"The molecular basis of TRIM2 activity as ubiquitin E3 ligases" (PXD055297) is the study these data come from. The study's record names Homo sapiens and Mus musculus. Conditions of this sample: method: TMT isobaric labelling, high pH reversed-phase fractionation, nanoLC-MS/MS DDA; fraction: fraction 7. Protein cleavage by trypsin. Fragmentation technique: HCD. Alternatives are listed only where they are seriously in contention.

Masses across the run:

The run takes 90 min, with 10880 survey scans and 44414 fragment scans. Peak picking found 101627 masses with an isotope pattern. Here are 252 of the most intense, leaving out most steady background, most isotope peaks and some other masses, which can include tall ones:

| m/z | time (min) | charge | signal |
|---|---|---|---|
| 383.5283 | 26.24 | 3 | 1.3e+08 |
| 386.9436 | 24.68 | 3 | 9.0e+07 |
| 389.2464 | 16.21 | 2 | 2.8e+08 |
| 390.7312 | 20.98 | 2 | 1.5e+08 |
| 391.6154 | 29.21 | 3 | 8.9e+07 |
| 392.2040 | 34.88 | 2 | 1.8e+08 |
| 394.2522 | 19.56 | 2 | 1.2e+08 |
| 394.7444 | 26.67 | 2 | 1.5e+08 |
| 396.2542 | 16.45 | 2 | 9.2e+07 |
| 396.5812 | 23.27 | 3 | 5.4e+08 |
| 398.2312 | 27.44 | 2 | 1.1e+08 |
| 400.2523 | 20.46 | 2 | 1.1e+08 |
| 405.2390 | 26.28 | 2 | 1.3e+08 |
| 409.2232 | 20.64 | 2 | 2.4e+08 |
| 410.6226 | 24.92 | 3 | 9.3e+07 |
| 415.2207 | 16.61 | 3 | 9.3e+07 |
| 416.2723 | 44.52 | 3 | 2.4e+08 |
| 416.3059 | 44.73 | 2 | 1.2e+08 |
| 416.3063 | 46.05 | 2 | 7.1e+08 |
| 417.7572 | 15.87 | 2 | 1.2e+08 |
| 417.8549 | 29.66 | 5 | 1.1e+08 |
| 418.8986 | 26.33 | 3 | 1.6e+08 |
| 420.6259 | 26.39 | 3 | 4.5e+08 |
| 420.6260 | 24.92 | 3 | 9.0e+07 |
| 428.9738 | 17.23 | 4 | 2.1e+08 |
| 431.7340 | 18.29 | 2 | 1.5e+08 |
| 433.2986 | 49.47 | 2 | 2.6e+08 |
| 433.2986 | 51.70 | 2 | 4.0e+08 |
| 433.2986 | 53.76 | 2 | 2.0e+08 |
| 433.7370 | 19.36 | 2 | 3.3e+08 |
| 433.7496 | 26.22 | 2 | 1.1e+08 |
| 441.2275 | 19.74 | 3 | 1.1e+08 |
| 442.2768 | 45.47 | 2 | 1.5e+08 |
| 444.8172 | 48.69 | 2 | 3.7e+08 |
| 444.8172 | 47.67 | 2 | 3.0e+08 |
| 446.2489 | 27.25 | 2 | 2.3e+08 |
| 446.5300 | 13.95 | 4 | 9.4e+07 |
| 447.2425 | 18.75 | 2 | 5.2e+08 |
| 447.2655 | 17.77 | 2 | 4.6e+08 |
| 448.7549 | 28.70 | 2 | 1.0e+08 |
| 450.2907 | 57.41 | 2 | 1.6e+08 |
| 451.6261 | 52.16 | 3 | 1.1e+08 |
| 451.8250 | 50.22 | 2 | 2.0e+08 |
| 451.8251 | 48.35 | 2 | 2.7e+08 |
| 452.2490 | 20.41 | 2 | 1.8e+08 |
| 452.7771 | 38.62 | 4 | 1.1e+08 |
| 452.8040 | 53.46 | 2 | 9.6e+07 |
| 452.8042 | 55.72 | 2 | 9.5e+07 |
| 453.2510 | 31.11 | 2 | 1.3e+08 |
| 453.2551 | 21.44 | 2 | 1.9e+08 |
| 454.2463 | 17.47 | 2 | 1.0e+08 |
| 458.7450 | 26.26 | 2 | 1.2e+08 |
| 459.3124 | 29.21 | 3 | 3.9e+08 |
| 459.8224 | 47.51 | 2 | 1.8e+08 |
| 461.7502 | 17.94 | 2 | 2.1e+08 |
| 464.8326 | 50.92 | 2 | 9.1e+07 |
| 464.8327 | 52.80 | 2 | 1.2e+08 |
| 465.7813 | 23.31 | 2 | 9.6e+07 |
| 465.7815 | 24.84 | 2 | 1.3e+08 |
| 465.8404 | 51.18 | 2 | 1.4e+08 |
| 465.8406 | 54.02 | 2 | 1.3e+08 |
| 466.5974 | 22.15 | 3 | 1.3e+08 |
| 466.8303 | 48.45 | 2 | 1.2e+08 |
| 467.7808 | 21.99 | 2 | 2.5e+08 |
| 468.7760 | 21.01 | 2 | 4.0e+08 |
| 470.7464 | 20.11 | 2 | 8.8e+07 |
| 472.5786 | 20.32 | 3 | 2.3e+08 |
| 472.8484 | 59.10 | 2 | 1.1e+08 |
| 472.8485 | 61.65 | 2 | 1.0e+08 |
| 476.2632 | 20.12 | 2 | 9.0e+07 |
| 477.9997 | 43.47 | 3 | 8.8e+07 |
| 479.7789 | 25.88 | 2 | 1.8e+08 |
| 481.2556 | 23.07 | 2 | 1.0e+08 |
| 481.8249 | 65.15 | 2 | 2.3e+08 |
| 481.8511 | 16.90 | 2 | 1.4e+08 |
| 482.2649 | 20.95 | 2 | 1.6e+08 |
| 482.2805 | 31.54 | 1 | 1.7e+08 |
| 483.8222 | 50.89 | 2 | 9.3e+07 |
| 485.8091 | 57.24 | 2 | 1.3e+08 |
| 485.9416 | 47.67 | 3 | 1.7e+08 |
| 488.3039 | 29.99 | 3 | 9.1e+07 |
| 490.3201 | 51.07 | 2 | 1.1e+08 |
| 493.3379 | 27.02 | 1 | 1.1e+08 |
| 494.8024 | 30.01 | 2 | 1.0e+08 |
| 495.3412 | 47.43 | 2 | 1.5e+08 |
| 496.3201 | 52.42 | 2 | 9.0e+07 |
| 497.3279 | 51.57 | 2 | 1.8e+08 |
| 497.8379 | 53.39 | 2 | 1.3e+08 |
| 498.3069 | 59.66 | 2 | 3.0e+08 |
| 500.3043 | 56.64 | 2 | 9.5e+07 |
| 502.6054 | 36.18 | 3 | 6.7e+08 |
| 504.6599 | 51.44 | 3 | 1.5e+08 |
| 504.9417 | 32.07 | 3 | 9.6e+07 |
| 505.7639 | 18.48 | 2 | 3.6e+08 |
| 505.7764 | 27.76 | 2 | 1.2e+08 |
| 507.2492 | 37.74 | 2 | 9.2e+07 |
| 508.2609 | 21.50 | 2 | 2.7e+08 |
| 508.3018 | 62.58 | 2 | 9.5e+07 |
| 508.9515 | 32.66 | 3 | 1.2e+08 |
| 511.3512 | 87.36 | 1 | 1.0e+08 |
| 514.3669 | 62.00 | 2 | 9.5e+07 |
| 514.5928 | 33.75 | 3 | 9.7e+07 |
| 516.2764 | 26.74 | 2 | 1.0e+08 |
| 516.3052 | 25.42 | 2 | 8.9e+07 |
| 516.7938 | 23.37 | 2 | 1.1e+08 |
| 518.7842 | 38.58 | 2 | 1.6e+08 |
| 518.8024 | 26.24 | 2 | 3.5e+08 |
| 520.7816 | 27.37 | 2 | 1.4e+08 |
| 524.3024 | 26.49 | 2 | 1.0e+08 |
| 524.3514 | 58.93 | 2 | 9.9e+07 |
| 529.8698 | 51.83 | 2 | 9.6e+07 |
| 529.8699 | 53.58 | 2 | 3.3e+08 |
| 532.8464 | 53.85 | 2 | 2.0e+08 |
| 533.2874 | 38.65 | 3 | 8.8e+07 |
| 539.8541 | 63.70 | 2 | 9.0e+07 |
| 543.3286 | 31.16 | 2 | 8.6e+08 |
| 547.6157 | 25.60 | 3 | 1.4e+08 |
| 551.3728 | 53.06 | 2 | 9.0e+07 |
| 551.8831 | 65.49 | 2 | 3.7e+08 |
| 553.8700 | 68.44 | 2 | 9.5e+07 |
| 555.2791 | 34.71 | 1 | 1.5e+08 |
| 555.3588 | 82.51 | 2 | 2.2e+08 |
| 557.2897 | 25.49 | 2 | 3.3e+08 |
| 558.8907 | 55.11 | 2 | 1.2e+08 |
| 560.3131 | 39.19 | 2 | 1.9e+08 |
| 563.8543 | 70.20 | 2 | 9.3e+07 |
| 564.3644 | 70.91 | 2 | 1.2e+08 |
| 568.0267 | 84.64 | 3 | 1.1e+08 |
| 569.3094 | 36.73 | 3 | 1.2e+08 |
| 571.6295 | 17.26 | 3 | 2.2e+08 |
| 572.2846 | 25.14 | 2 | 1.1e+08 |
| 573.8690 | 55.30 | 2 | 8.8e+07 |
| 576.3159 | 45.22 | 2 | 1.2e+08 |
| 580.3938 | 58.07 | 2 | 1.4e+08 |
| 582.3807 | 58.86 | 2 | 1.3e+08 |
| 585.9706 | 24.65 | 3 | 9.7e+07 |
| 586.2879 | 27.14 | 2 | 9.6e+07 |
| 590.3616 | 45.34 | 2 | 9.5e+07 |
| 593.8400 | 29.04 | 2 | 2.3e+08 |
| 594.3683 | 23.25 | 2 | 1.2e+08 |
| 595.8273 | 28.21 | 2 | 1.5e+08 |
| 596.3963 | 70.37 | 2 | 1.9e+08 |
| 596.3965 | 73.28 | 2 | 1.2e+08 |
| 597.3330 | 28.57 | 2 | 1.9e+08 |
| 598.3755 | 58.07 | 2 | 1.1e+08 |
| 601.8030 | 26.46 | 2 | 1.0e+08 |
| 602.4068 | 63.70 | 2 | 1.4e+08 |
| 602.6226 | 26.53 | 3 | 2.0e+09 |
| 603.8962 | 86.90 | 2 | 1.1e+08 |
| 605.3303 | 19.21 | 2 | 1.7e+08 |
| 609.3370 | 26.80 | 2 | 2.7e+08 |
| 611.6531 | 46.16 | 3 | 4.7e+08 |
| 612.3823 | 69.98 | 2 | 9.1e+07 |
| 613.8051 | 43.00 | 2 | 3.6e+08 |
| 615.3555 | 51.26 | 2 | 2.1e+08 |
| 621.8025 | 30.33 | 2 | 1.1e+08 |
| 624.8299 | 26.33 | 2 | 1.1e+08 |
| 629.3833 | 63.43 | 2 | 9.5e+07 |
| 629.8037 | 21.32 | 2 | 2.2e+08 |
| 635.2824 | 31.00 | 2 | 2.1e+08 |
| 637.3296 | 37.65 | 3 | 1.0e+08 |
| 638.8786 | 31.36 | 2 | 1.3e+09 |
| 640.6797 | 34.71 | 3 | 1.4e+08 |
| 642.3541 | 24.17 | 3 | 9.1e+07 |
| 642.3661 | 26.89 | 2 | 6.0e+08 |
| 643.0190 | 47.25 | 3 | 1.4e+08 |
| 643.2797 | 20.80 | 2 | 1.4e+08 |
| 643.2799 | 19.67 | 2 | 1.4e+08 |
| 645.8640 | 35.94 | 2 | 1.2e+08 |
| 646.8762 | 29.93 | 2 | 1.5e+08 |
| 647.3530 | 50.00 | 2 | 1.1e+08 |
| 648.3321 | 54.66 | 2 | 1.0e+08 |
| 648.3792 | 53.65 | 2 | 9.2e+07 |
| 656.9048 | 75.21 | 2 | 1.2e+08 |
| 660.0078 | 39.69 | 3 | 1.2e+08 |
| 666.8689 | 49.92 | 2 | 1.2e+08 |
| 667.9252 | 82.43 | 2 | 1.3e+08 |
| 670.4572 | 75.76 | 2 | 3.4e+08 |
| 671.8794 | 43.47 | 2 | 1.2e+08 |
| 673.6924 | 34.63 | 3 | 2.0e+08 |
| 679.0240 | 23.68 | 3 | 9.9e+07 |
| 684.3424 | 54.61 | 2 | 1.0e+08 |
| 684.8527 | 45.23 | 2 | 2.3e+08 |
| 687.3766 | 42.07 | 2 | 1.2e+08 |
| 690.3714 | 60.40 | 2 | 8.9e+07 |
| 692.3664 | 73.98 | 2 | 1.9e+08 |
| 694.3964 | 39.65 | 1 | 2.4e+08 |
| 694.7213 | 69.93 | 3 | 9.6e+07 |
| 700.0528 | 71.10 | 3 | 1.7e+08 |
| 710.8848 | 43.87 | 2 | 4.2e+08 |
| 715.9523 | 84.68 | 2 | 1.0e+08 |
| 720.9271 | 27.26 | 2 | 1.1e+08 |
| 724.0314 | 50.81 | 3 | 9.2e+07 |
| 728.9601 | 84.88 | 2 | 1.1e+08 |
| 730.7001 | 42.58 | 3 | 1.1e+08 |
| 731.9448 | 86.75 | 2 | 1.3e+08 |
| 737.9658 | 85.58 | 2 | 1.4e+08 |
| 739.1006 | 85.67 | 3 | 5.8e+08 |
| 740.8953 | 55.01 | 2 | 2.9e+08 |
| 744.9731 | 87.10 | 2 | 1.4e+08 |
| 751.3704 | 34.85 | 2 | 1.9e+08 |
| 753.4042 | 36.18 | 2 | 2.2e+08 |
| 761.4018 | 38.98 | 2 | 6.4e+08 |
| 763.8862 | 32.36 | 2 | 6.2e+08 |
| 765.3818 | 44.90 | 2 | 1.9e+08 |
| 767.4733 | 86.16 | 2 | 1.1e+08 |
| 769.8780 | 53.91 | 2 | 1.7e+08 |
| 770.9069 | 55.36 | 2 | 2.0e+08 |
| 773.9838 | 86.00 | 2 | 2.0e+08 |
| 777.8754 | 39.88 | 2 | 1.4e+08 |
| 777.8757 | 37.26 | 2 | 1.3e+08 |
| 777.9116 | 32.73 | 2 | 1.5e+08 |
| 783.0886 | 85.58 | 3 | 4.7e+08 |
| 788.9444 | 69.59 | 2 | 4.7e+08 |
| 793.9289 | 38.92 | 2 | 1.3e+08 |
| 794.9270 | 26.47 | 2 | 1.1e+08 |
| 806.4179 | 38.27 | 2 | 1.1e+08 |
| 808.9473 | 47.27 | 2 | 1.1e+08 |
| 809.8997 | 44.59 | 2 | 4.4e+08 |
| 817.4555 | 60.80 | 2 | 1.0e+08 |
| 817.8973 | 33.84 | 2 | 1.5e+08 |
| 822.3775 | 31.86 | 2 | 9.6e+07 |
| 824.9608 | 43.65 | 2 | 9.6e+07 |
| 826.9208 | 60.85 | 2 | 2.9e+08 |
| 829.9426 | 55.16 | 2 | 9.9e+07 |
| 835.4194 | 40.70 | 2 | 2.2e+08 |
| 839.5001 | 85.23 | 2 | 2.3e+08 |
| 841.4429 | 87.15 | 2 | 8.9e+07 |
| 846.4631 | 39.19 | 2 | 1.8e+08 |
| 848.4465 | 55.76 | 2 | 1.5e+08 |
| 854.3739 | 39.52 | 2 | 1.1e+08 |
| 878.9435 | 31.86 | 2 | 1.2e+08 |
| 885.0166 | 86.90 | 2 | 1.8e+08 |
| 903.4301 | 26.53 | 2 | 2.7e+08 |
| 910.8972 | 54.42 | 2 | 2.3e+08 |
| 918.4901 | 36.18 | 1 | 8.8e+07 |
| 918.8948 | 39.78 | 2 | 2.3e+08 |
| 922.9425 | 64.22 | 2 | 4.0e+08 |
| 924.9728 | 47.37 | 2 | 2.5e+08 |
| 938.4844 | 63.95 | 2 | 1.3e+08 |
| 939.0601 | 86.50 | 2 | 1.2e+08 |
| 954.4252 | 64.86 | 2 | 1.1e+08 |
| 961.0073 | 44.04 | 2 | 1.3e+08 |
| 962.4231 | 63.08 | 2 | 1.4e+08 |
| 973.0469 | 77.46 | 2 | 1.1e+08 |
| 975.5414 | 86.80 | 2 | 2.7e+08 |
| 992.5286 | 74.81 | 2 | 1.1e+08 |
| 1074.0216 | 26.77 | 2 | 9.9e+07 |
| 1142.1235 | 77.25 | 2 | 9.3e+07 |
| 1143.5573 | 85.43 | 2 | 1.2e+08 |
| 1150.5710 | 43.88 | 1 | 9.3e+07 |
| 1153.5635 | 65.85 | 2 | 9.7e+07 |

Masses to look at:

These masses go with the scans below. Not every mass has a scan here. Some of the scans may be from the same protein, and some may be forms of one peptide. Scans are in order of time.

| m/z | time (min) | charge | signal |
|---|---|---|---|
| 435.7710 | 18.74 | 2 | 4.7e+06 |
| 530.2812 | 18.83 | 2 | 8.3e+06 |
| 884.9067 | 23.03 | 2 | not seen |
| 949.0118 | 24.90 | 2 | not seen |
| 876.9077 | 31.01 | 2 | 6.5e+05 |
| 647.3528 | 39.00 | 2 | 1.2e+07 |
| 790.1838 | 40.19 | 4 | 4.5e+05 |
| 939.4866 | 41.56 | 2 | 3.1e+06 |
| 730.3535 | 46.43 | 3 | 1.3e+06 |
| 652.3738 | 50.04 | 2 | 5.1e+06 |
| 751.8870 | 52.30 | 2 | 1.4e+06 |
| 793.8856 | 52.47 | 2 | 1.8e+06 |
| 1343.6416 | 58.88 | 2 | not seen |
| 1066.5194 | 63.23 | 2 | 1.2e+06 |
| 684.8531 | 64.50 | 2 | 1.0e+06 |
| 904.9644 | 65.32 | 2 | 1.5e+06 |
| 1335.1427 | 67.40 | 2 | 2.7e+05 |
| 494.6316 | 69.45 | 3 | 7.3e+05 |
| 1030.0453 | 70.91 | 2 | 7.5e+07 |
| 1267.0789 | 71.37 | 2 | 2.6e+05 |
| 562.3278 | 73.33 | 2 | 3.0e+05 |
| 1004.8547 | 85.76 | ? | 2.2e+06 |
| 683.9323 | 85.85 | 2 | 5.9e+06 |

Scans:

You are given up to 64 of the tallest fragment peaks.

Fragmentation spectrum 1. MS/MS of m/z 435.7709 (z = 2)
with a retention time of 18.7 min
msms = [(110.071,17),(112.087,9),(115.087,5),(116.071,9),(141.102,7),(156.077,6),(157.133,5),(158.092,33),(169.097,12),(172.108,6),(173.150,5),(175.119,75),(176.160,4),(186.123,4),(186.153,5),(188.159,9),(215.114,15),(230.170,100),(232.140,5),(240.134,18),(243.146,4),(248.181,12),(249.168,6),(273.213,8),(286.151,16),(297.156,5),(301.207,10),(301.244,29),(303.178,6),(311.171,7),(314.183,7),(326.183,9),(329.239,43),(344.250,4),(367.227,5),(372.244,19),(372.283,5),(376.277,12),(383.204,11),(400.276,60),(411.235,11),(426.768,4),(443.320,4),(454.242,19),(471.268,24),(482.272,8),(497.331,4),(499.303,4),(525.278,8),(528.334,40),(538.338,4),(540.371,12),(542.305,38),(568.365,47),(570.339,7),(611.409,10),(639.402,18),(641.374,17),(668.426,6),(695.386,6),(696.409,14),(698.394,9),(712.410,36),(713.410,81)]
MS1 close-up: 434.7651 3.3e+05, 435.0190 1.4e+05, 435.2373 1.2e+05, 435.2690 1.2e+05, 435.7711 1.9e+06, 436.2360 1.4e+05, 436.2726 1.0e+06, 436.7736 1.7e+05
Peak labels:
immonium R-NH3 112.087
internal AP-CO 141.102
y1-NH3 158.092
internal AP 169.097
y1 175.119
y2-NH3 215.114
tag ion 230.170
y2 232.140
internal APA 240.134
y3-NH3 286.151
internal PAAG 297.156
a1 301.244
y3 303.178
internal APAA 311.171
b1 329.239
a2 372.283
b2 400.276
precursor-H2O++ 426.768
y5-NH3 454.242
y5 471.268
b3 497.331
y6-NH3 525.278
a4 540.371
y6 542.305
b4 568.365
a5 611.409
b5 639.402
Suggested sequence: [+229.1629]-VAPAAGR
Estimated confidence: almost certain, 98%
Runners-up: none in contention
From: SH3 and PX domain-containing protein 2B (Sh3pxd2b, A2AAY5)

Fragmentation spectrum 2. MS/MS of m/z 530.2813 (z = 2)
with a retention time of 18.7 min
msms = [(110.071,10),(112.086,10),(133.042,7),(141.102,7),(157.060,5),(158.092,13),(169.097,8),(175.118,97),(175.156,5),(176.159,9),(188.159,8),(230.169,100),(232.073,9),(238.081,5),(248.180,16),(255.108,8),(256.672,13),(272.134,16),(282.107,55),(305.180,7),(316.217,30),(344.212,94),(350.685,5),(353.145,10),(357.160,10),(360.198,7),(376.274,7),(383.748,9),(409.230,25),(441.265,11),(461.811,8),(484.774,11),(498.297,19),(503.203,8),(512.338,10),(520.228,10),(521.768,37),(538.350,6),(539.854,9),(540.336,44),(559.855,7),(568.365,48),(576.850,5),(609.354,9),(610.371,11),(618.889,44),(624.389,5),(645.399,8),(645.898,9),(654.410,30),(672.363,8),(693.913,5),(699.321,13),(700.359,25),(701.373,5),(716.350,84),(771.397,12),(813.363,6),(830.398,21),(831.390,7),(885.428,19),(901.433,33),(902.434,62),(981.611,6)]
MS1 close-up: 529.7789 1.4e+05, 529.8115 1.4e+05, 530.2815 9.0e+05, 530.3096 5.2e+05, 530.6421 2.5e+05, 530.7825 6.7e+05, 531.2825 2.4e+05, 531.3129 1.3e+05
Peak labels:
immonium R-NH3 112.086
immonium C(cam) 133.042
y1-NH3 158.092
y1 175.118
tag ion 230.169
internal C[+57.0215]A 232.073
y2-NH3 272.134
a1 316.217
b1 344.212
internal PVC[+57.0215] 357.160
y3 360.198
b2 441.265
y4-NH3 503.203
a3 512.338
y4 520.228
precursor-NH3++ 521.768
b3 540.336
y6-NH3 699.321
b4 700.359
y6 716.350
b5 771.397
Suggested sequence: [+229.1629]-NPVC[+57.0215]ANR
Estimated confidence: almost certain, 99%
Runners-up: none in contention
From: DNA replication licensing factor MCM6 (Mcm6, P97311)

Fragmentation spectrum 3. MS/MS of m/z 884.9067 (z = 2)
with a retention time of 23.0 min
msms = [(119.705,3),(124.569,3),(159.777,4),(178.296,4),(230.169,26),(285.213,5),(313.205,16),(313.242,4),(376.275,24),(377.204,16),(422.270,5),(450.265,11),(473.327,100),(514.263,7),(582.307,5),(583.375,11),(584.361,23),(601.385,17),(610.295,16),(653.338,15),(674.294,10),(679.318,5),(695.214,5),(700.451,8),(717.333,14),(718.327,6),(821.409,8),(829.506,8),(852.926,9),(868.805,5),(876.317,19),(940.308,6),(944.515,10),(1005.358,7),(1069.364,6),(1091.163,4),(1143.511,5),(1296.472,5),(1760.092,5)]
Peak labels:
tag ion 230.169
y1 376.275
b1 377.204
b2-CH4SO 450.265
y2 473.327
b2 514.263
y3-H2O 583.375
y3-NH3 584.361
y3 601.385
b3-CH4SO 610.295
b3 674.294
y4 700.451
y5 829.506
b5-CH4SO 876.317
b5 940.308
y6 944.515
b6-CH4SO 1005.358
b6 1069.364
b8 1296.472
Suggested sequence: [+229.1629]-M[+15.9949]HC[+57.0215]C[+47.9847]DEVQPK[+229.1629]
Estimated confidence: highly likely, 90%
Runners-up: none in contention
From: DNA replication licensing factor MCM6 (Mcm6, P97311)

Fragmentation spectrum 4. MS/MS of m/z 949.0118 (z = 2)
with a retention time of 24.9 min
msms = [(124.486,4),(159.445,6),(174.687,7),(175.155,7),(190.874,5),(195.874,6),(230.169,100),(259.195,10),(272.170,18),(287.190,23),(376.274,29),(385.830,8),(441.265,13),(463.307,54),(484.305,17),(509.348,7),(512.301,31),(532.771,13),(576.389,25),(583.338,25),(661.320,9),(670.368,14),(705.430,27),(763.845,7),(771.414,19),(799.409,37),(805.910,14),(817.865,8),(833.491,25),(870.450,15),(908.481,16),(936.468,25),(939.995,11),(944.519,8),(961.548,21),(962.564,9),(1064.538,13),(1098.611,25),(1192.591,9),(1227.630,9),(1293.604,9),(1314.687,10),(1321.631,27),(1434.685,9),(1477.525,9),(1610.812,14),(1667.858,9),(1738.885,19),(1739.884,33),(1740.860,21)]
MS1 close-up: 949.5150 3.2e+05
Peak labels:
tag ion 230.169
a1 259.195
b1 287.190
y1 376.274
b3 441.265
y2 463.307
a4 484.305
b4 512.301
b9++ 532.771
y3 576.389
b5 583.338
b11++ 661.320
b6 670.368
y4 705.430
a7 771.414
b7 799.409
y13++ 805.910
y5 833.491
a8 908.481
b8 936.468
precursor-H2O++ 939.995
y6-NH3 944.519
y6 961.548
b9 1064.538
y7 1098.611
b10 1192.591
y8 1227.630
y9 1314.687
b11 1321.631
y13 1610.812
Suggested sequence: [+229.1629]-GPGAASEHQQEISK[+229.1629]
Estimated confidence: almost certain, 99%
Runners-up: none in contention
From: Serine/threonine-protein kinase MRCK beta (Cdc42bpb, Q7TT50)

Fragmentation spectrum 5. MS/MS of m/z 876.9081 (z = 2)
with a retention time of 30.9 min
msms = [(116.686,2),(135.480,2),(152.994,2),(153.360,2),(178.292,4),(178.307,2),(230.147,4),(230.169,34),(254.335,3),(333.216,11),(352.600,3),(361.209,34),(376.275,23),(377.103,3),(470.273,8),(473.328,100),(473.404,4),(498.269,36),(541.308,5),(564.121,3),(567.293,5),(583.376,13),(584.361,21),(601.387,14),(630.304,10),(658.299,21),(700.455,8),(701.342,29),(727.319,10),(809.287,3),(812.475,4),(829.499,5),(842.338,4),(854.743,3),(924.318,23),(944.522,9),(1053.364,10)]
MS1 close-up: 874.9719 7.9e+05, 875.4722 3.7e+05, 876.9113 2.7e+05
Against scan 3, this peptide measures about 16.00 Da lighter. Recurring here: that scan's y1, y2, y3, y4, y5 and y6. Shifted by that mass: scan 3's b1 to 361.209, b2 to 498.269, b3 to 658.299, b5 to 924.318, b6 to 1053.364.
Peak labels:
tag ion 230.169
a1 333.216
b1 361.209
y1 376.275
a2 470.273
y2 473.328
b2 498.269
y3-H2O 583.376
y3-NH3 584.361
y3 601.387
a3 630.304
b3 658.299
y4 700.455
b4 809.287
y5-NH3 812.475
y5 829.499
b5 924.318
y6 944.522
b6 1053.364
Suggested sequence: [+229.1629]-MHC[+57.0215]C[+47.9847]DEVQPK[+229.1629]
Estimated confidence: highly likely, 90%
Runners-up: none in contention
From: DNA replication licensing factor MCM6 (Mcm6, P97311)

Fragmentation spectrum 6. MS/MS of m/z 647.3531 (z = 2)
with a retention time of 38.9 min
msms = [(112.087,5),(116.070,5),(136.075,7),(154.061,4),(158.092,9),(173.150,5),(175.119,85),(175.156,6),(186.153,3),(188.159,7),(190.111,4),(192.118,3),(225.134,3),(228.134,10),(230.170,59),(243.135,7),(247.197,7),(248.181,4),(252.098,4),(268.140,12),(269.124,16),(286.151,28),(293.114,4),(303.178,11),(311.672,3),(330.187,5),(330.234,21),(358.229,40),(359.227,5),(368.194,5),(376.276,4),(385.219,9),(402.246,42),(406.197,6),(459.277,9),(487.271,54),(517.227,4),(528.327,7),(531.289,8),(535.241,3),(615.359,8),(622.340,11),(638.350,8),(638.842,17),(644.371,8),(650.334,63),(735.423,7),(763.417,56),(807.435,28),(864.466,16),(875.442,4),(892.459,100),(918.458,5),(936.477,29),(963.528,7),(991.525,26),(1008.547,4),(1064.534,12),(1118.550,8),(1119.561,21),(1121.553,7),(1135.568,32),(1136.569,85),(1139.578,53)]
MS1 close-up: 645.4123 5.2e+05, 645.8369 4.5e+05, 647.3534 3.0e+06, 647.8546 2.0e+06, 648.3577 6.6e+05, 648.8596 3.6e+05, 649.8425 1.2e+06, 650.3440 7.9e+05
Peak labels:
immonium R-NH3 112.087
immonium Y 136.075
y1-NH3 158.092
y1 175.119
internal VQ 228.134
tag ion 230.170
internal LE 243.135
y2-NH3 286.151
internal EY 293.114
y2 303.178
a1 330.234
b1 358.229
y3-NH3 385.219
y3 402.246
internal EYL 406.197
a2 459.277
b2 487.271
y4 531.289
internal EYLE 535.241
a3 622.340
precursor-H2O++ 638.350
precursor-NH3++ 638.842
y5 644.371
b3 650.334
a4 735.423
b4 763.417
y6 807.435
a5 864.466
b5-NH3 875.442
b5 892.459
y7 936.477
a6 963.528
b6 991.525
Suggested sequence: [+229.1629]-QEYLEVQR
Estimated confidence: almost certain, 99%
Runners-up: none in contention
From: Hepatocyte growth factor-regulated tyrosine kinase substrate (Hgs, Q99LI8)

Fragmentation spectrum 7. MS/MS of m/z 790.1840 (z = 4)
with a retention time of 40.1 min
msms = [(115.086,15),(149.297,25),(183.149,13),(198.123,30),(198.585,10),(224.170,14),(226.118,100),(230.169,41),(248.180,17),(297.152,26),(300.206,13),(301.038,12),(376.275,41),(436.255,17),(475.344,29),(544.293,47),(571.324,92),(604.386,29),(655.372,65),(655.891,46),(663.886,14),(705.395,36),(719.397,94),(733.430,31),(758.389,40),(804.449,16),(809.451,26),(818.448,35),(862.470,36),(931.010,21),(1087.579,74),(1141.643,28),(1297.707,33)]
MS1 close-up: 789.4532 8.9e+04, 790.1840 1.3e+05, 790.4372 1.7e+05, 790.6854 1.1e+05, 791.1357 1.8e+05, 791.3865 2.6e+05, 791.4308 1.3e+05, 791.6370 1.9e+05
Peak labels:
internal PQ-CO 198.123
internal PQ 226.118
tag ion 230.169
y1 376.275
internal PQPL 436.255
y2 475.344
y7++ 544.293
b8++ 571.324
y3 604.386
b10++ 655.372
b11++ 719.397
y4 733.430
b13-H2O++ 809.451
b13++ 818.448
y5 862.470
b15++ 931.010
y7 1087.579
b8 1141.643
y9 1297.707
Suggested sequence: [+229.1629]-HRPQPPAQPAQPTPQPLPQEEEVK[+229.1629]
Estimated confidence: highly likely, 90%
Runners-up: none in contention
From: SET-binding protein (Setbp1, Q9Z180)

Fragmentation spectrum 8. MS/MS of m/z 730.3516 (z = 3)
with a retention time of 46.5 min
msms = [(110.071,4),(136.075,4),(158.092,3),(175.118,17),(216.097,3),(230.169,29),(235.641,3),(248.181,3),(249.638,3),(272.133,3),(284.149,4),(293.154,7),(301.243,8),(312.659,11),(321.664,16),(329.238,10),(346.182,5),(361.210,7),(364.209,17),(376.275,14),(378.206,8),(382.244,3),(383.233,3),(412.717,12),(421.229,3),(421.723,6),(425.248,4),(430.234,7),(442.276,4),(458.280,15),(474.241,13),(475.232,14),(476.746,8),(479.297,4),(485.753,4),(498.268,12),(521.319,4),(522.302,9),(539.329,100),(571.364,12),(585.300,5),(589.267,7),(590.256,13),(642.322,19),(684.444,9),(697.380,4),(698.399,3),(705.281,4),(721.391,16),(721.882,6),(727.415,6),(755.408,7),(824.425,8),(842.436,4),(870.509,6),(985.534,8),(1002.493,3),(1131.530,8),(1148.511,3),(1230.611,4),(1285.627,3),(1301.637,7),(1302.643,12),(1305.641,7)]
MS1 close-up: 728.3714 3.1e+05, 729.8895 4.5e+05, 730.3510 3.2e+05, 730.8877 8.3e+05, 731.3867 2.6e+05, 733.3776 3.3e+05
Peak labels:
immonium H 110.071
immonium Y 136.075
y1-NH3 158.092
y1 175.118
internal SQ 216.097
tag ion 230.169
b2++ 249.638
b3-H2O++ 284.149
b3++ 293.154
b4-H2O++ 312.659
b4++ 321.664
b1 361.210
b5++ 378.206
b6-H2O++ 412.717
b6++ 421.723
y4-NH3 425.248
y4 442.276
b7-H2O++ 476.746
b7++ 485.753
b2 498.268
y5-NH3 522.302
y5 539.329
b3 585.300
b4 642.322
a5 727.415
b5 755.408
b6-H2O 824.425
b6 842.436
y10 1148.511
Suggested sequence: [+229.1629]-MHSGISQASEYDDPPGLR
Estimated confidence: almost certain, 99%
Runners-up: none in contention
From: CCR4-NOT transcription complex subunit 1 (Cnot1, Q6ZQ08)

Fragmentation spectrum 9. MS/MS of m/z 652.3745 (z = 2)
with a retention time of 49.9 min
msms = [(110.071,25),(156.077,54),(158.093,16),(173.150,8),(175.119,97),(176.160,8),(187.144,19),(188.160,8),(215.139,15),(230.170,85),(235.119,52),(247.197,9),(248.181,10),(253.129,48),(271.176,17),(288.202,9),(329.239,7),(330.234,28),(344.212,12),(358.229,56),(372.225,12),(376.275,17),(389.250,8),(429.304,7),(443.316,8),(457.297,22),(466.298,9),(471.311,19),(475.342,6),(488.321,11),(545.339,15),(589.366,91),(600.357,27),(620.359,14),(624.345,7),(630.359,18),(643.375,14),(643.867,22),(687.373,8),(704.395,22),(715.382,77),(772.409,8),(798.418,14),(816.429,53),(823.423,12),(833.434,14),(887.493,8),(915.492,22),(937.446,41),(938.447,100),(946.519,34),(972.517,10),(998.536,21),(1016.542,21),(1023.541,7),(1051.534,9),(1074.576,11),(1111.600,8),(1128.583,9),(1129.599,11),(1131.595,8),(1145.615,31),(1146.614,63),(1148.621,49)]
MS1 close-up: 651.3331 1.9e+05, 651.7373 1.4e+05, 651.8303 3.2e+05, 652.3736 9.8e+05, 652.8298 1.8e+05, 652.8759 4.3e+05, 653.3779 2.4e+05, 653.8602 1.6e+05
Peak labels:
y1-NH3 158.093
y1 175.119
internal TL-CO 187.144
internal TL 215.139
tag ion 230.170
y2-NH3 271.176
y2 288.202
a1 330.234
b1 358.229
y3-NH3 372.225
y3 389.250
a2 443.316
b2 471.311
y4 488.321
y5 589.366
b3 600.357
precursor-H2O++ 643.375
precursor-NH3++ 643.867
y6-NH3 687.373
y6 704.395
b4 715.382
b5-H2O 798.418
b5 816.429
y7 833.434
b6 915.492
y8 946.519
b7-H2O 998.536
b7 1016.542
Suggested sequence: [+229.1629]-QLEDTVTLR
Estimated confidence: almost certain, 99%
Runners-up: none in contention
From: Serine/threonine-protein kinase MRCK beta (Cdc42bpb, Q7TT50)

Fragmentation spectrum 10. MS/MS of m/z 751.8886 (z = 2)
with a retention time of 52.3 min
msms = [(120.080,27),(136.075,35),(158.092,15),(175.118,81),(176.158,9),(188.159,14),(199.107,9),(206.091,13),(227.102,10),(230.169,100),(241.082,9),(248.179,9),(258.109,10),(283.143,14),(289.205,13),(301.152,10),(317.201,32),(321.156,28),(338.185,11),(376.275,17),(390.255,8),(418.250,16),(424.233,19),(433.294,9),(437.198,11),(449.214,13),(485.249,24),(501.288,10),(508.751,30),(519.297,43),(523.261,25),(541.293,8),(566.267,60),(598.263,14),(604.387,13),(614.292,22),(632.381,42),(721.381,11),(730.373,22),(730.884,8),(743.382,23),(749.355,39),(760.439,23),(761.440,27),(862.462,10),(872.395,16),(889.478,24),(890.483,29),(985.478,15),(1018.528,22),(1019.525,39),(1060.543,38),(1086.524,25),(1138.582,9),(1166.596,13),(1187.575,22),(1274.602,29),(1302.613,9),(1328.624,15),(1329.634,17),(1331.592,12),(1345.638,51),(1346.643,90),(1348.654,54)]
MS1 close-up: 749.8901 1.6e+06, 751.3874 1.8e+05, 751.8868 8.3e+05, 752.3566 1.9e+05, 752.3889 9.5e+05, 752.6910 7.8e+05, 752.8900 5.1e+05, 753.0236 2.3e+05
Peak labels:
immonium F 120.080
immonium Y 136.075
y1-NH3 158.092
y1 175.118
tag ion 230.169
a1 289.205
b1 317.201
y2-NH3 321.156
y2 338.185
a2 390.255
b2 418.250
y3 485.249
b3-H2O 501.288
b3 519.297
a4 604.387
y4 614.292
b4 632.381
precursor-NH3++ 743.382
b5 760.439
b6 889.478
b7 1018.528
Suggested sequence: [+229.1629]-STTIQEEFYR
Estimated confidence: almost certain, 99%
Runners-up: none in contention
From: DNA replication licensing factor MCM6 (Mcm6, P97311)

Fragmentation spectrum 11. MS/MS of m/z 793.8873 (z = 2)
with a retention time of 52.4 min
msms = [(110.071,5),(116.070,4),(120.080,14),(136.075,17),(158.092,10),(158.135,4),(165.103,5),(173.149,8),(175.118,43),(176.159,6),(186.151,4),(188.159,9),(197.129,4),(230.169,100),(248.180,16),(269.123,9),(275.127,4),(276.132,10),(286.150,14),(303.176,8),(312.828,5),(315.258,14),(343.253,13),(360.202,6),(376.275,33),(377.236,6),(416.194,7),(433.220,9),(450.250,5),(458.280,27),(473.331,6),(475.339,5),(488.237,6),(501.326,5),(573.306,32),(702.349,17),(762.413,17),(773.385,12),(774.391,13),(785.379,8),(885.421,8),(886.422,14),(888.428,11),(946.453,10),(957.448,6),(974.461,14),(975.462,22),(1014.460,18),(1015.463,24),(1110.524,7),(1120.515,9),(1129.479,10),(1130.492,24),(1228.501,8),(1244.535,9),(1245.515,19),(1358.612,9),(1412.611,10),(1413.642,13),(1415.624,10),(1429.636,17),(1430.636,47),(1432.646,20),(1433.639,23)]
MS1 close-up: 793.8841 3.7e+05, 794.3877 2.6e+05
Peak labels:
immonium F 120.080
immonium Y 136.075
y1-NH3 158.092
y1 175.118
tag ion 230.169
y2-NH3 286.150
y2 303.176
a1 315.258
b1 343.253
y3-NH3 433.220
b2 458.280
b3 573.306
b4 702.349
b5 773.385
y7 885.421
b7 974.461
y8 1014.460
y9 1129.479
Suggested sequence: [+229.1629]-IDDEANSYFQR
Estimated confidence: almost certain, 99%
Runners-up: none in contention
From: CCR4-NOT transcription complex subunit 1 (Cnot1, Q6ZQ08)

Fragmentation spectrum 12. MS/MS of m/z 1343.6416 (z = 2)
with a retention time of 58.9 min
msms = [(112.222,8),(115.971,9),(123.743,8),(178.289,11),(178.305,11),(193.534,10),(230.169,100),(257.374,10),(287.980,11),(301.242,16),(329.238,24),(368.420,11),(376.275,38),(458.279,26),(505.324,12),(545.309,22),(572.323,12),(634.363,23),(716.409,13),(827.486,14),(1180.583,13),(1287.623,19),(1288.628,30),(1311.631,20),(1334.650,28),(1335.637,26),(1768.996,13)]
Peak labels:
tag ion 230.169
a1 301.242
b1 329.238
y1 376.275
b2 458.279
y2 505.324
b3 545.309
y3 634.363
precursor-NH3++ 1334.650
y9 1335.637
Suggested sequence: [+229.1629]-VESP[+15.9949]GTYQQDPWAMTDEEK[+229.1629] at M+1
Estimated confidence: about even, 60%
Runners-up: [+229.1629]-VESPGTYQQDPWAM[+15.9949]TDEEK[+229.1629] at M+1 [less likely, 25%]
The peaks do not settle the modification site.
From: AH receptor-interacting protein (Aip, O08915)

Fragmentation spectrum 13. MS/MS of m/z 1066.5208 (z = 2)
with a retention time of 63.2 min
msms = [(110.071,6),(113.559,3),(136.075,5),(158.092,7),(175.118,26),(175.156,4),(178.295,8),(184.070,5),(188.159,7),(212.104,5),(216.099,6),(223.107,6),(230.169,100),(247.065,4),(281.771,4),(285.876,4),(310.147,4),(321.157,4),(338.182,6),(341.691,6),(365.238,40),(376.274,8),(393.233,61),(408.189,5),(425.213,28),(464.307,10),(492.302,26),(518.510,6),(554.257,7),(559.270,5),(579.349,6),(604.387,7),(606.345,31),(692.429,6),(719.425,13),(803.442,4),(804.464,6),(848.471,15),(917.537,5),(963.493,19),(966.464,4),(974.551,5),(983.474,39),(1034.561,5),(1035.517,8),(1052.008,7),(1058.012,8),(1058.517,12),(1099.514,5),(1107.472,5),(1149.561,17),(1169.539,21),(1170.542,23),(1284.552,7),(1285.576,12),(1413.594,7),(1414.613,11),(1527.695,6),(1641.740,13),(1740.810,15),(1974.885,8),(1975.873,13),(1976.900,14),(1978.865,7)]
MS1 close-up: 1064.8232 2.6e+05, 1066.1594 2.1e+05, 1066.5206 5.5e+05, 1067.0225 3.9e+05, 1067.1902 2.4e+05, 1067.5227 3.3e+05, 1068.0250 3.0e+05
Peak labels:
immonium Y 136.075
y1-NH3 158.092
y1 175.118
internal SQ 216.099
tag ion 230.169
y2-NH3 321.157
y2 338.182
a1 365.238
b1 393.233
y3-NH3 408.189
y3 425.213
a2 464.307
b2 492.302
y4 554.257
b3 606.345
b4 719.425
b5 848.471
b6 963.493
y8-NH3 966.464
y8 983.474
precursor-NH3++ 1058.012
precursor-NH3++ 13C 1058.517
b8 1149.561
y10 1169.539
y10 13C 1170.542
y11 1284.552
y12 1413.594
Suggested sequence: [+229.1629]-YVNLEDADSQTIESYR
Estimated confidence: almost certain, 99%
Runners-up: none in contention
From: Dual specificity protein kinase TTK (Ttk, P35761)

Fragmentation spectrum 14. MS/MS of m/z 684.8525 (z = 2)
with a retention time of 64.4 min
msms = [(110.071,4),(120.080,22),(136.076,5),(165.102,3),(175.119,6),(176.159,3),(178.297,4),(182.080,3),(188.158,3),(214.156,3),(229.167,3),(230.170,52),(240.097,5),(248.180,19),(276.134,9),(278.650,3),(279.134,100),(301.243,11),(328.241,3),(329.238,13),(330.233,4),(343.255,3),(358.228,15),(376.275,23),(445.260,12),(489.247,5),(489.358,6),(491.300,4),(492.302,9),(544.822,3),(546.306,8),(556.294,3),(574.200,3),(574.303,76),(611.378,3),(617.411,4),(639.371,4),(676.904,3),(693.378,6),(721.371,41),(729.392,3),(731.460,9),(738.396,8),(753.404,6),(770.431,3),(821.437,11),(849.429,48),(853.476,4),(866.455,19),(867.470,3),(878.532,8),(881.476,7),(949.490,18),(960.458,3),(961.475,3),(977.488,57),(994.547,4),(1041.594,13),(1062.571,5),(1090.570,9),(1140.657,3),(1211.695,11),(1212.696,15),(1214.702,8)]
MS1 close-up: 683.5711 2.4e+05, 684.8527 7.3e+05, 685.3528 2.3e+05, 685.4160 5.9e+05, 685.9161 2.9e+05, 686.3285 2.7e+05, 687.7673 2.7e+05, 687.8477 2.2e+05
Peak labels:
immonium F 120.080
immonium Y 136.076
y1 182.080
tag ion 230.170
internal FQ 276.134
y2 279.134
a1 330.233
b1 358.228
b2 445.260
a3 546.306
b3-H2O 556.294
b3 574.303
a4 693.378
b4 721.371
a5 821.437
b5 849.429
a6 949.490
b6-NH3 960.458
b6 977.488
a7 1062.571
b7 1090.570
Suggested sequence: [+229.1629]-QSEFQQLPY
Estimated confidence: almost certain, 99%
Runners-up: none in contention
From: CCR4-NOT transcription complex subunit 1 (Cnot1, Q6ZQ08)

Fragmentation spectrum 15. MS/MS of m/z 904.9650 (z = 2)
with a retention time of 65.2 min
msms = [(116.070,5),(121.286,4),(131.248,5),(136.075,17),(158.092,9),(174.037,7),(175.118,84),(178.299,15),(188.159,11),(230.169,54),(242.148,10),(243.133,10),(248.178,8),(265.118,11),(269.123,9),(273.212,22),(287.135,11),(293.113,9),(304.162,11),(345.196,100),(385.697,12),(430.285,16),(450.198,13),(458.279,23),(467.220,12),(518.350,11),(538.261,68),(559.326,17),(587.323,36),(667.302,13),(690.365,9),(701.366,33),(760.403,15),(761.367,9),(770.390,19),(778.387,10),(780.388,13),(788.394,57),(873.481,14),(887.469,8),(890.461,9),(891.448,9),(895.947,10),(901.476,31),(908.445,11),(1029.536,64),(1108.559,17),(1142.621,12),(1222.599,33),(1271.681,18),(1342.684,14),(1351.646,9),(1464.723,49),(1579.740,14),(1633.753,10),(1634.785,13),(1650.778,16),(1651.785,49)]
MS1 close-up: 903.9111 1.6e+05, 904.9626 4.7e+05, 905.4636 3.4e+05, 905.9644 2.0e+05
Peak labels:
immonium Y 136.075
y1-NH3 158.092
y1 175.118
tag ion 230.169
internal LQ 242.148
internal LE 243.133
internal YE-CO 265.118
y2-NH3 287.135
internal YE 293.113
y2 304.162
b1 345.196
a2 430.285
y3-NH3 450.198
b2 458.279
y3 467.220
y4 538.261
a3 559.326
b3 587.323
y5 667.302
b4 701.366
a5 760.403
b5-H2O 770.390
y6 780.388
b5 788.394
a6 873.481
precursor-H2O++ 895.947
b6 901.476
y7 908.445
b7 1029.536
y9 1108.559
b8 1142.621
y10 1222.599
b9 1271.681
b10 1342.684
y11 1351.646
y12 1464.723
b12 1634.785
Suggested sequence: [+229.1629]-DLENSLQIEAYER
Estimated confidence: almost certain, 99%
Runners-up: none in contention
From: Serine/threonine-protein kinase MRCK beta (Cdc42bpb, Q7TT50)

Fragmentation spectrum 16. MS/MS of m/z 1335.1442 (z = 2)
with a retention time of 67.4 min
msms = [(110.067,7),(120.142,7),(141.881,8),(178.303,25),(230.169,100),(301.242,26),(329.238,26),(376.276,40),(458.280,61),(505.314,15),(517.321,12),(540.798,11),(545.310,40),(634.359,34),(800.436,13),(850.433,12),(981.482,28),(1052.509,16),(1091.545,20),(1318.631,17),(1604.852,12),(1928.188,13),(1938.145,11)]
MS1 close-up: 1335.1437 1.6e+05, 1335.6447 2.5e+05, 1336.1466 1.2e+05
Peak labels:
tag ion 230.169
a1 301.242
b1 329.238
y1 376.276
b2 458.280
y2 505.314
a3 517.321
b3 545.310
y3 634.359
b6 800.436
y5 850.433
y6 981.482
y7 1052.509
b8 1091.545
y9-NH3 1318.631
Suggested sequence: [+229.1629]-VESPGTYQQDPWAMTDEEK[+229.1629]
Estimated confidence: almost certain, 99%
Runners-up: none in contention
From: AH receptor-interacting protein (Aip, O08915)

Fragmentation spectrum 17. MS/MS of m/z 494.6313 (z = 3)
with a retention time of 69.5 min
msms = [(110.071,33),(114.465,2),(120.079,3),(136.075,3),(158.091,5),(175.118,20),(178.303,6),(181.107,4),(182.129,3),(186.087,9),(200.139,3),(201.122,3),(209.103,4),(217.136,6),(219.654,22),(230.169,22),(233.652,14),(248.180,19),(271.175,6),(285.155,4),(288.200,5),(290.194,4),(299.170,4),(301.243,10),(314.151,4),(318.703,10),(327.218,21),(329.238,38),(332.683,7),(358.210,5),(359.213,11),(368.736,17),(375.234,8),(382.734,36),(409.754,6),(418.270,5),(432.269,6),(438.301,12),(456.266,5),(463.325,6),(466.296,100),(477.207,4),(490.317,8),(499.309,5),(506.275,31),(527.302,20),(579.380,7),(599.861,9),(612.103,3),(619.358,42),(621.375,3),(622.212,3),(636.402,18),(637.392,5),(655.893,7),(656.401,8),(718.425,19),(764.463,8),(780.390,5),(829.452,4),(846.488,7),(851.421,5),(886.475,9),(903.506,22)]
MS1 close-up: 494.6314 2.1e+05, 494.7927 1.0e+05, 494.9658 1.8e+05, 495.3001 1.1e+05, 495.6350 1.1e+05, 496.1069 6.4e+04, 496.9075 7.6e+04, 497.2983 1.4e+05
Peak labels:
immonium H 110.071
y1-NH3 158.091
y1 175.118
internal GQ 186.087
internal SI 201.122
tag ion 230.169
b2++ 233.652
y2-NH3 271.175
internal GQV 285.155
y2 288.200
b3++ 290.194
internal IGQ 299.170
a1 301.243
b4++ 318.703
b1 329.238
y3-NH3 358.210
y3 375.234
b5++ 382.734
b6++ 432.269
a2 438.301
b2 466.296
y4 506.275
b3 579.380
y5 619.358
b4 636.402
y6 718.425
b5 764.463
y7-NH3 829.452
y7 846.488
y8-NH3 886.475
y8 903.506
Suggested sequence: [+229.1629]-VHIGQVIMSIR
Estimated confidence: almost certain, 99%
Runners-up: none in contention
From: Large ribosomal subunit protein uL16 (Rpl10, Q6ZWV3) (or a close relative)

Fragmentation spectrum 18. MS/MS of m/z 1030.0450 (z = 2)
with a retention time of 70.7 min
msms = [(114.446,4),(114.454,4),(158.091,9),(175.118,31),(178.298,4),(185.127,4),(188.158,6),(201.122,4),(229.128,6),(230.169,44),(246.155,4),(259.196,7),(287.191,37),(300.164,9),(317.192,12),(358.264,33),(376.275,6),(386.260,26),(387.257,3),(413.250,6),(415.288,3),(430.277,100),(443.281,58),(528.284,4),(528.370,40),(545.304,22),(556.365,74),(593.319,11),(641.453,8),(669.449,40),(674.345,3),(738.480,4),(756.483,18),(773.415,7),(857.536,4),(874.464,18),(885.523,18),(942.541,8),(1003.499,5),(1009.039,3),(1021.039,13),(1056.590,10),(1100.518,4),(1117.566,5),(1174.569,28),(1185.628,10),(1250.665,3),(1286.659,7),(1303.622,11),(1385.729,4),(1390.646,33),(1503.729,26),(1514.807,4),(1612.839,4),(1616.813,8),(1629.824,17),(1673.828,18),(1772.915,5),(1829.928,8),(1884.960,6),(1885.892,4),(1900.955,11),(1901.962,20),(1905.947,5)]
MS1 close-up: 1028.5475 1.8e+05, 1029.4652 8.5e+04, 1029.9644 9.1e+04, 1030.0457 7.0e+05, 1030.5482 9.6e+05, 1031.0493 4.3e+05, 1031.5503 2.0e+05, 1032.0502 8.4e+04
Peak labels:
y1-NH3 158.091
y1 175.118
internal IA 185.127
internal IS 201.122
y2-NH3 229.128
tag ion 230.169
y2 246.155
a1 259.196
b1 287.191
y3-NH3 300.164
y3 317.192
a2 358.264
b2 386.260
y4-NH3 413.250
a3 415.288
y4 430.277
b3 443.281
y5-NH3 528.284
a4 528.370
y5 545.304
b4 556.365
a5 641.453
b5 669.449
y6 674.345
b6-H2O 738.480
b6 756.483
y7 773.415
y8 874.464
b7 885.523
b8 942.541
y9 1003.499
precursor-H2O++ 1021.039
b9 1056.590
y10-NH3 1100.518
y11 1174.569
b10 1185.628
y12 1303.622
b12 1385.729
y13 1390.646
y14 1503.729
b13 1514.807
y15 1616.813
b14 1629.824
y16 1673.828
y17 1772.915
b17 1884.960
Suggested sequence: [+229.1629]-GVGIISEGNETVEDIAAR
Estimated confidence: almost certain, 99%
Runners-up: none in contention
From: Sodium/potassium-transporting ATPase subunit alpha-1 (Atp1a1, Q8VDN2) (or a close relative)

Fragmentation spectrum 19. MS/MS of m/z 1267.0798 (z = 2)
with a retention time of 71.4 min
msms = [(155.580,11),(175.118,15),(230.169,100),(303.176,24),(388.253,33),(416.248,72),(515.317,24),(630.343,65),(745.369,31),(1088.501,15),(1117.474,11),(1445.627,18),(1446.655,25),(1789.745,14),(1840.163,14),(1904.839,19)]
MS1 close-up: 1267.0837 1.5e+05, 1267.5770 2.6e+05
Peak labels:
y1 175.118
tag ion 230.169
y2 303.176
a1 388.253
b1 416.248
b2 515.317
b3 630.343
b4 745.369
b7 1088.501
y11 1445.627
Suggested sequence: [+229.1629]-WVN[+0.9840]DVEDSYGQQWTYEQR
Estimated confidence: highly likely, 90%
Runners-up: none in contention
From: Sodium/potassium-transporting ATPase subunit alpha-1 (Atp1a1, Q8VDN2)

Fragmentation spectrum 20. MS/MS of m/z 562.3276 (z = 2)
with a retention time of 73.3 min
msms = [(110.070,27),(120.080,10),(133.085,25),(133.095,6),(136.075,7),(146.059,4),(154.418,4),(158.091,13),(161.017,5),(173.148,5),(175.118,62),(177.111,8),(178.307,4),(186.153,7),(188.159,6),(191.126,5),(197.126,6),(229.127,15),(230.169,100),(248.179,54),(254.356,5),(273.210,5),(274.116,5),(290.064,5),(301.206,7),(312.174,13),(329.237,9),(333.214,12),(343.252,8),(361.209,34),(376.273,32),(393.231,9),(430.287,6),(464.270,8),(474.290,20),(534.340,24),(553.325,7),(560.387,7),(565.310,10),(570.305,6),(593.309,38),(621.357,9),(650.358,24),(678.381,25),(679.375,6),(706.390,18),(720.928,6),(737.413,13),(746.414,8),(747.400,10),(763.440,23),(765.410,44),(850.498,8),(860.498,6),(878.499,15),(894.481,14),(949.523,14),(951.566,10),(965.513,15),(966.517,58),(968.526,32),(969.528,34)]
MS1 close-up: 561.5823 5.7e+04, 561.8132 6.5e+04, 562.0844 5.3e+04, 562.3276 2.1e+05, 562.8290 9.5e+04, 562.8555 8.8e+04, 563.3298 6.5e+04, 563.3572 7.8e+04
Peak labels:
immonium F 120.080
y1-NH3 158.091
y1 175.118
y2-NH3 229.127
tag ion 230.169
a1 333.214
b1 361.209
b2 474.290
precursor-H2O++ 553.325
y6 650.358
b4 678.381
y7-NH3 746.414
y7 763.440
a6 850.498
b6 878.499
b7 949.523
Suggested sequence: [+229.1629]-MLGFLSAR
Estimated confidence: highly likely, 90%
Runners-up: none in contention
From: DNA excision repair protein ERCC-8 (ERCC8, Q13216, Homo sapiens)

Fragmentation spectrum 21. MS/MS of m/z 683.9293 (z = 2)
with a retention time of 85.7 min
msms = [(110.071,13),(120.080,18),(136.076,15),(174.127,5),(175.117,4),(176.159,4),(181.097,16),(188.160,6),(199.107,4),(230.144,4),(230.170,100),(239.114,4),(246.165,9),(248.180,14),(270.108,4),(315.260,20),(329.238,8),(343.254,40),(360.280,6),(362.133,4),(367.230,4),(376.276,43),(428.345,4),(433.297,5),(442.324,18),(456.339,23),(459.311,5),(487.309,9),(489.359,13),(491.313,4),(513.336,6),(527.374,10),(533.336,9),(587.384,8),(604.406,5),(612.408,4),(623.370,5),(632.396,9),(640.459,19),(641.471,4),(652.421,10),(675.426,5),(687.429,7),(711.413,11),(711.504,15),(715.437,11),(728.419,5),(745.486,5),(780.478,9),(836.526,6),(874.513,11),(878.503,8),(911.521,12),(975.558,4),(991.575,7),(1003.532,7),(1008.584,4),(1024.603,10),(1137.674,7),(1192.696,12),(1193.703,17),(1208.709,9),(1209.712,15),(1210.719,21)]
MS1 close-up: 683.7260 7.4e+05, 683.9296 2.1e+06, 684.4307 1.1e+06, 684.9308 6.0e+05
Peak labels:
immonium Y 136.076
tag ion 230.170
a1 315.260
b1 343.254
y1 376.276
a2 428.345
b2 456.339
y2 489.359
b3 587.384
y3 652.421
b4 715.437
y4 780.478
b5 878.503
y5 911.521
b6 991.575
y6 1024.603
Suggested sequence: [+229.1629]-LIMQYLK[+229.1629]
Estimated confidence: almost certain, 99%
Runners-up: none in contention
From: WD40 repeat-containing protein SMU1 (Smu1, Q3UKJ7)

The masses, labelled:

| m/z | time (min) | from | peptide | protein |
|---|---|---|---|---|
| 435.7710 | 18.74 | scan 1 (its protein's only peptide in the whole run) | [+229.1629]-VAPAAGR | Sh3pxd2b (rests on one peptide) |
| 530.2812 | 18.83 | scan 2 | [+229.1629]-NPVC[+57.0215]ANR | Mcm6 |
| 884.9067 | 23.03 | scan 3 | [+229.1629]-M[+15.9949]HC[+57.0215]C[+47.9847]DEVQPK[+229.1629] | Mcm6 |
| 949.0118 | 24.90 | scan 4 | [+229.1629]-GPGAASEHQQEISK[+229.1629] | Cdc42bpb |
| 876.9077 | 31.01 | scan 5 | [+229.1629]-MHC[+57.0215]C[+47.9847]DEVQPK[+229.1629] | Mcm6 |
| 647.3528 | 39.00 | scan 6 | [+229.1629]-QEYLEVQR | Hgs |
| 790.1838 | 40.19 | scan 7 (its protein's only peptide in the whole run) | [+229.1629]-HRPQPPAQPAQPTPQPLPQEEEVK[+229.1629] | Setbp1 (rests on one peptide) |
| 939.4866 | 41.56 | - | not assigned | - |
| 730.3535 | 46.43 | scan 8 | [+229.1629]-MHSGISQASEYDDPPGLR | Cnot1 |
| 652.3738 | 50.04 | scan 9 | [+229.1629]-QLEDTVTLR | Cdc42bpb |
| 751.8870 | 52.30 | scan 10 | [+229.1629]-STTIQEEFYR | Mcm6 |
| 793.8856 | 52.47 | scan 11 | [+229.1629]-IDDEANSYFQR | Cnot1 |
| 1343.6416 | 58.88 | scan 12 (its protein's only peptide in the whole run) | [+229.1629]-VESP[+15.9949]GTYQQDPWAMTDEEK[+229.1629] at M+1 (site uncertain) | Aip (rests on one peptide) |
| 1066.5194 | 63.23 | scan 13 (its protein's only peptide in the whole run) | [+229.1629]-YVNLEDADSQTIESYR | Ttk (rests on one peptide) |
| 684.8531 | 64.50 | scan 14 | [+229.1629]-QSEFQQLPY | Cnot1 |
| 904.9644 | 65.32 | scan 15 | [+229.1629]-DLENSLQIEAYER | Cdc42bpb |
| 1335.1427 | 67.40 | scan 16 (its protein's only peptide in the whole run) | [+229.1629]-VESPGTYQQDPWAMTDEEK[+229.1629] | Aip (rests on one peptide) |
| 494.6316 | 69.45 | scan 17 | [+229.1629]-VHIGQVIMSIR | Rpl10 (or a close relative) |
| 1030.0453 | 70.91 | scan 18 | [+229.1629]-GVGIISEGNETVEDIAAR | Atp1a1 (or a close relative) |
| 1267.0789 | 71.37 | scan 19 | [+229.1629]-WVN[+0.9840]DVEDSYGQQWTYEQR | Atp1a1 |
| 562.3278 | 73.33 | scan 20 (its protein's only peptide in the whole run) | [+229.1629]-MLGFLSAR | ERCC8 (rests on one peptide) |
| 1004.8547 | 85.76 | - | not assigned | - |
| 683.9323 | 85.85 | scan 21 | [+229.1629]-LIMQYLK[+229.1629] | Smu1 |

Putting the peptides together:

- Scans 2, 3, 5 and 10: 3 peptides of DNA replication licensing factor MCM6 (Mcm6, P97311). These scans cover residues 76-85, 182-188 and 634-643 of its 821 residues.
- Scans 4, 9 and 15: 3 peptides of Serine/threonine-protein kinase MRCK beta (Cdc42bpb, Q7TT50). These scans cover residues 433-445, 510-518 and 672-685 of its 1713 residues.
- Scans 8, 11 and 14: 3 peptides of CCR4-NOT transcription complex subunit 1 (Cnot1, Q6ZQ08). These scans cover residues 843-853, 1831-1848 and 1981-1989 of its 2375 residues.
- Scans 18 and 19: 2 peptides of Sodium/potassium-transporting ATPase subunit alpha-1 (Atp1a1, Q8VDN2). These scans cover residues 630-647 and 894-911 of its 1023 residues. 1 of the peptides could also come from a close relative.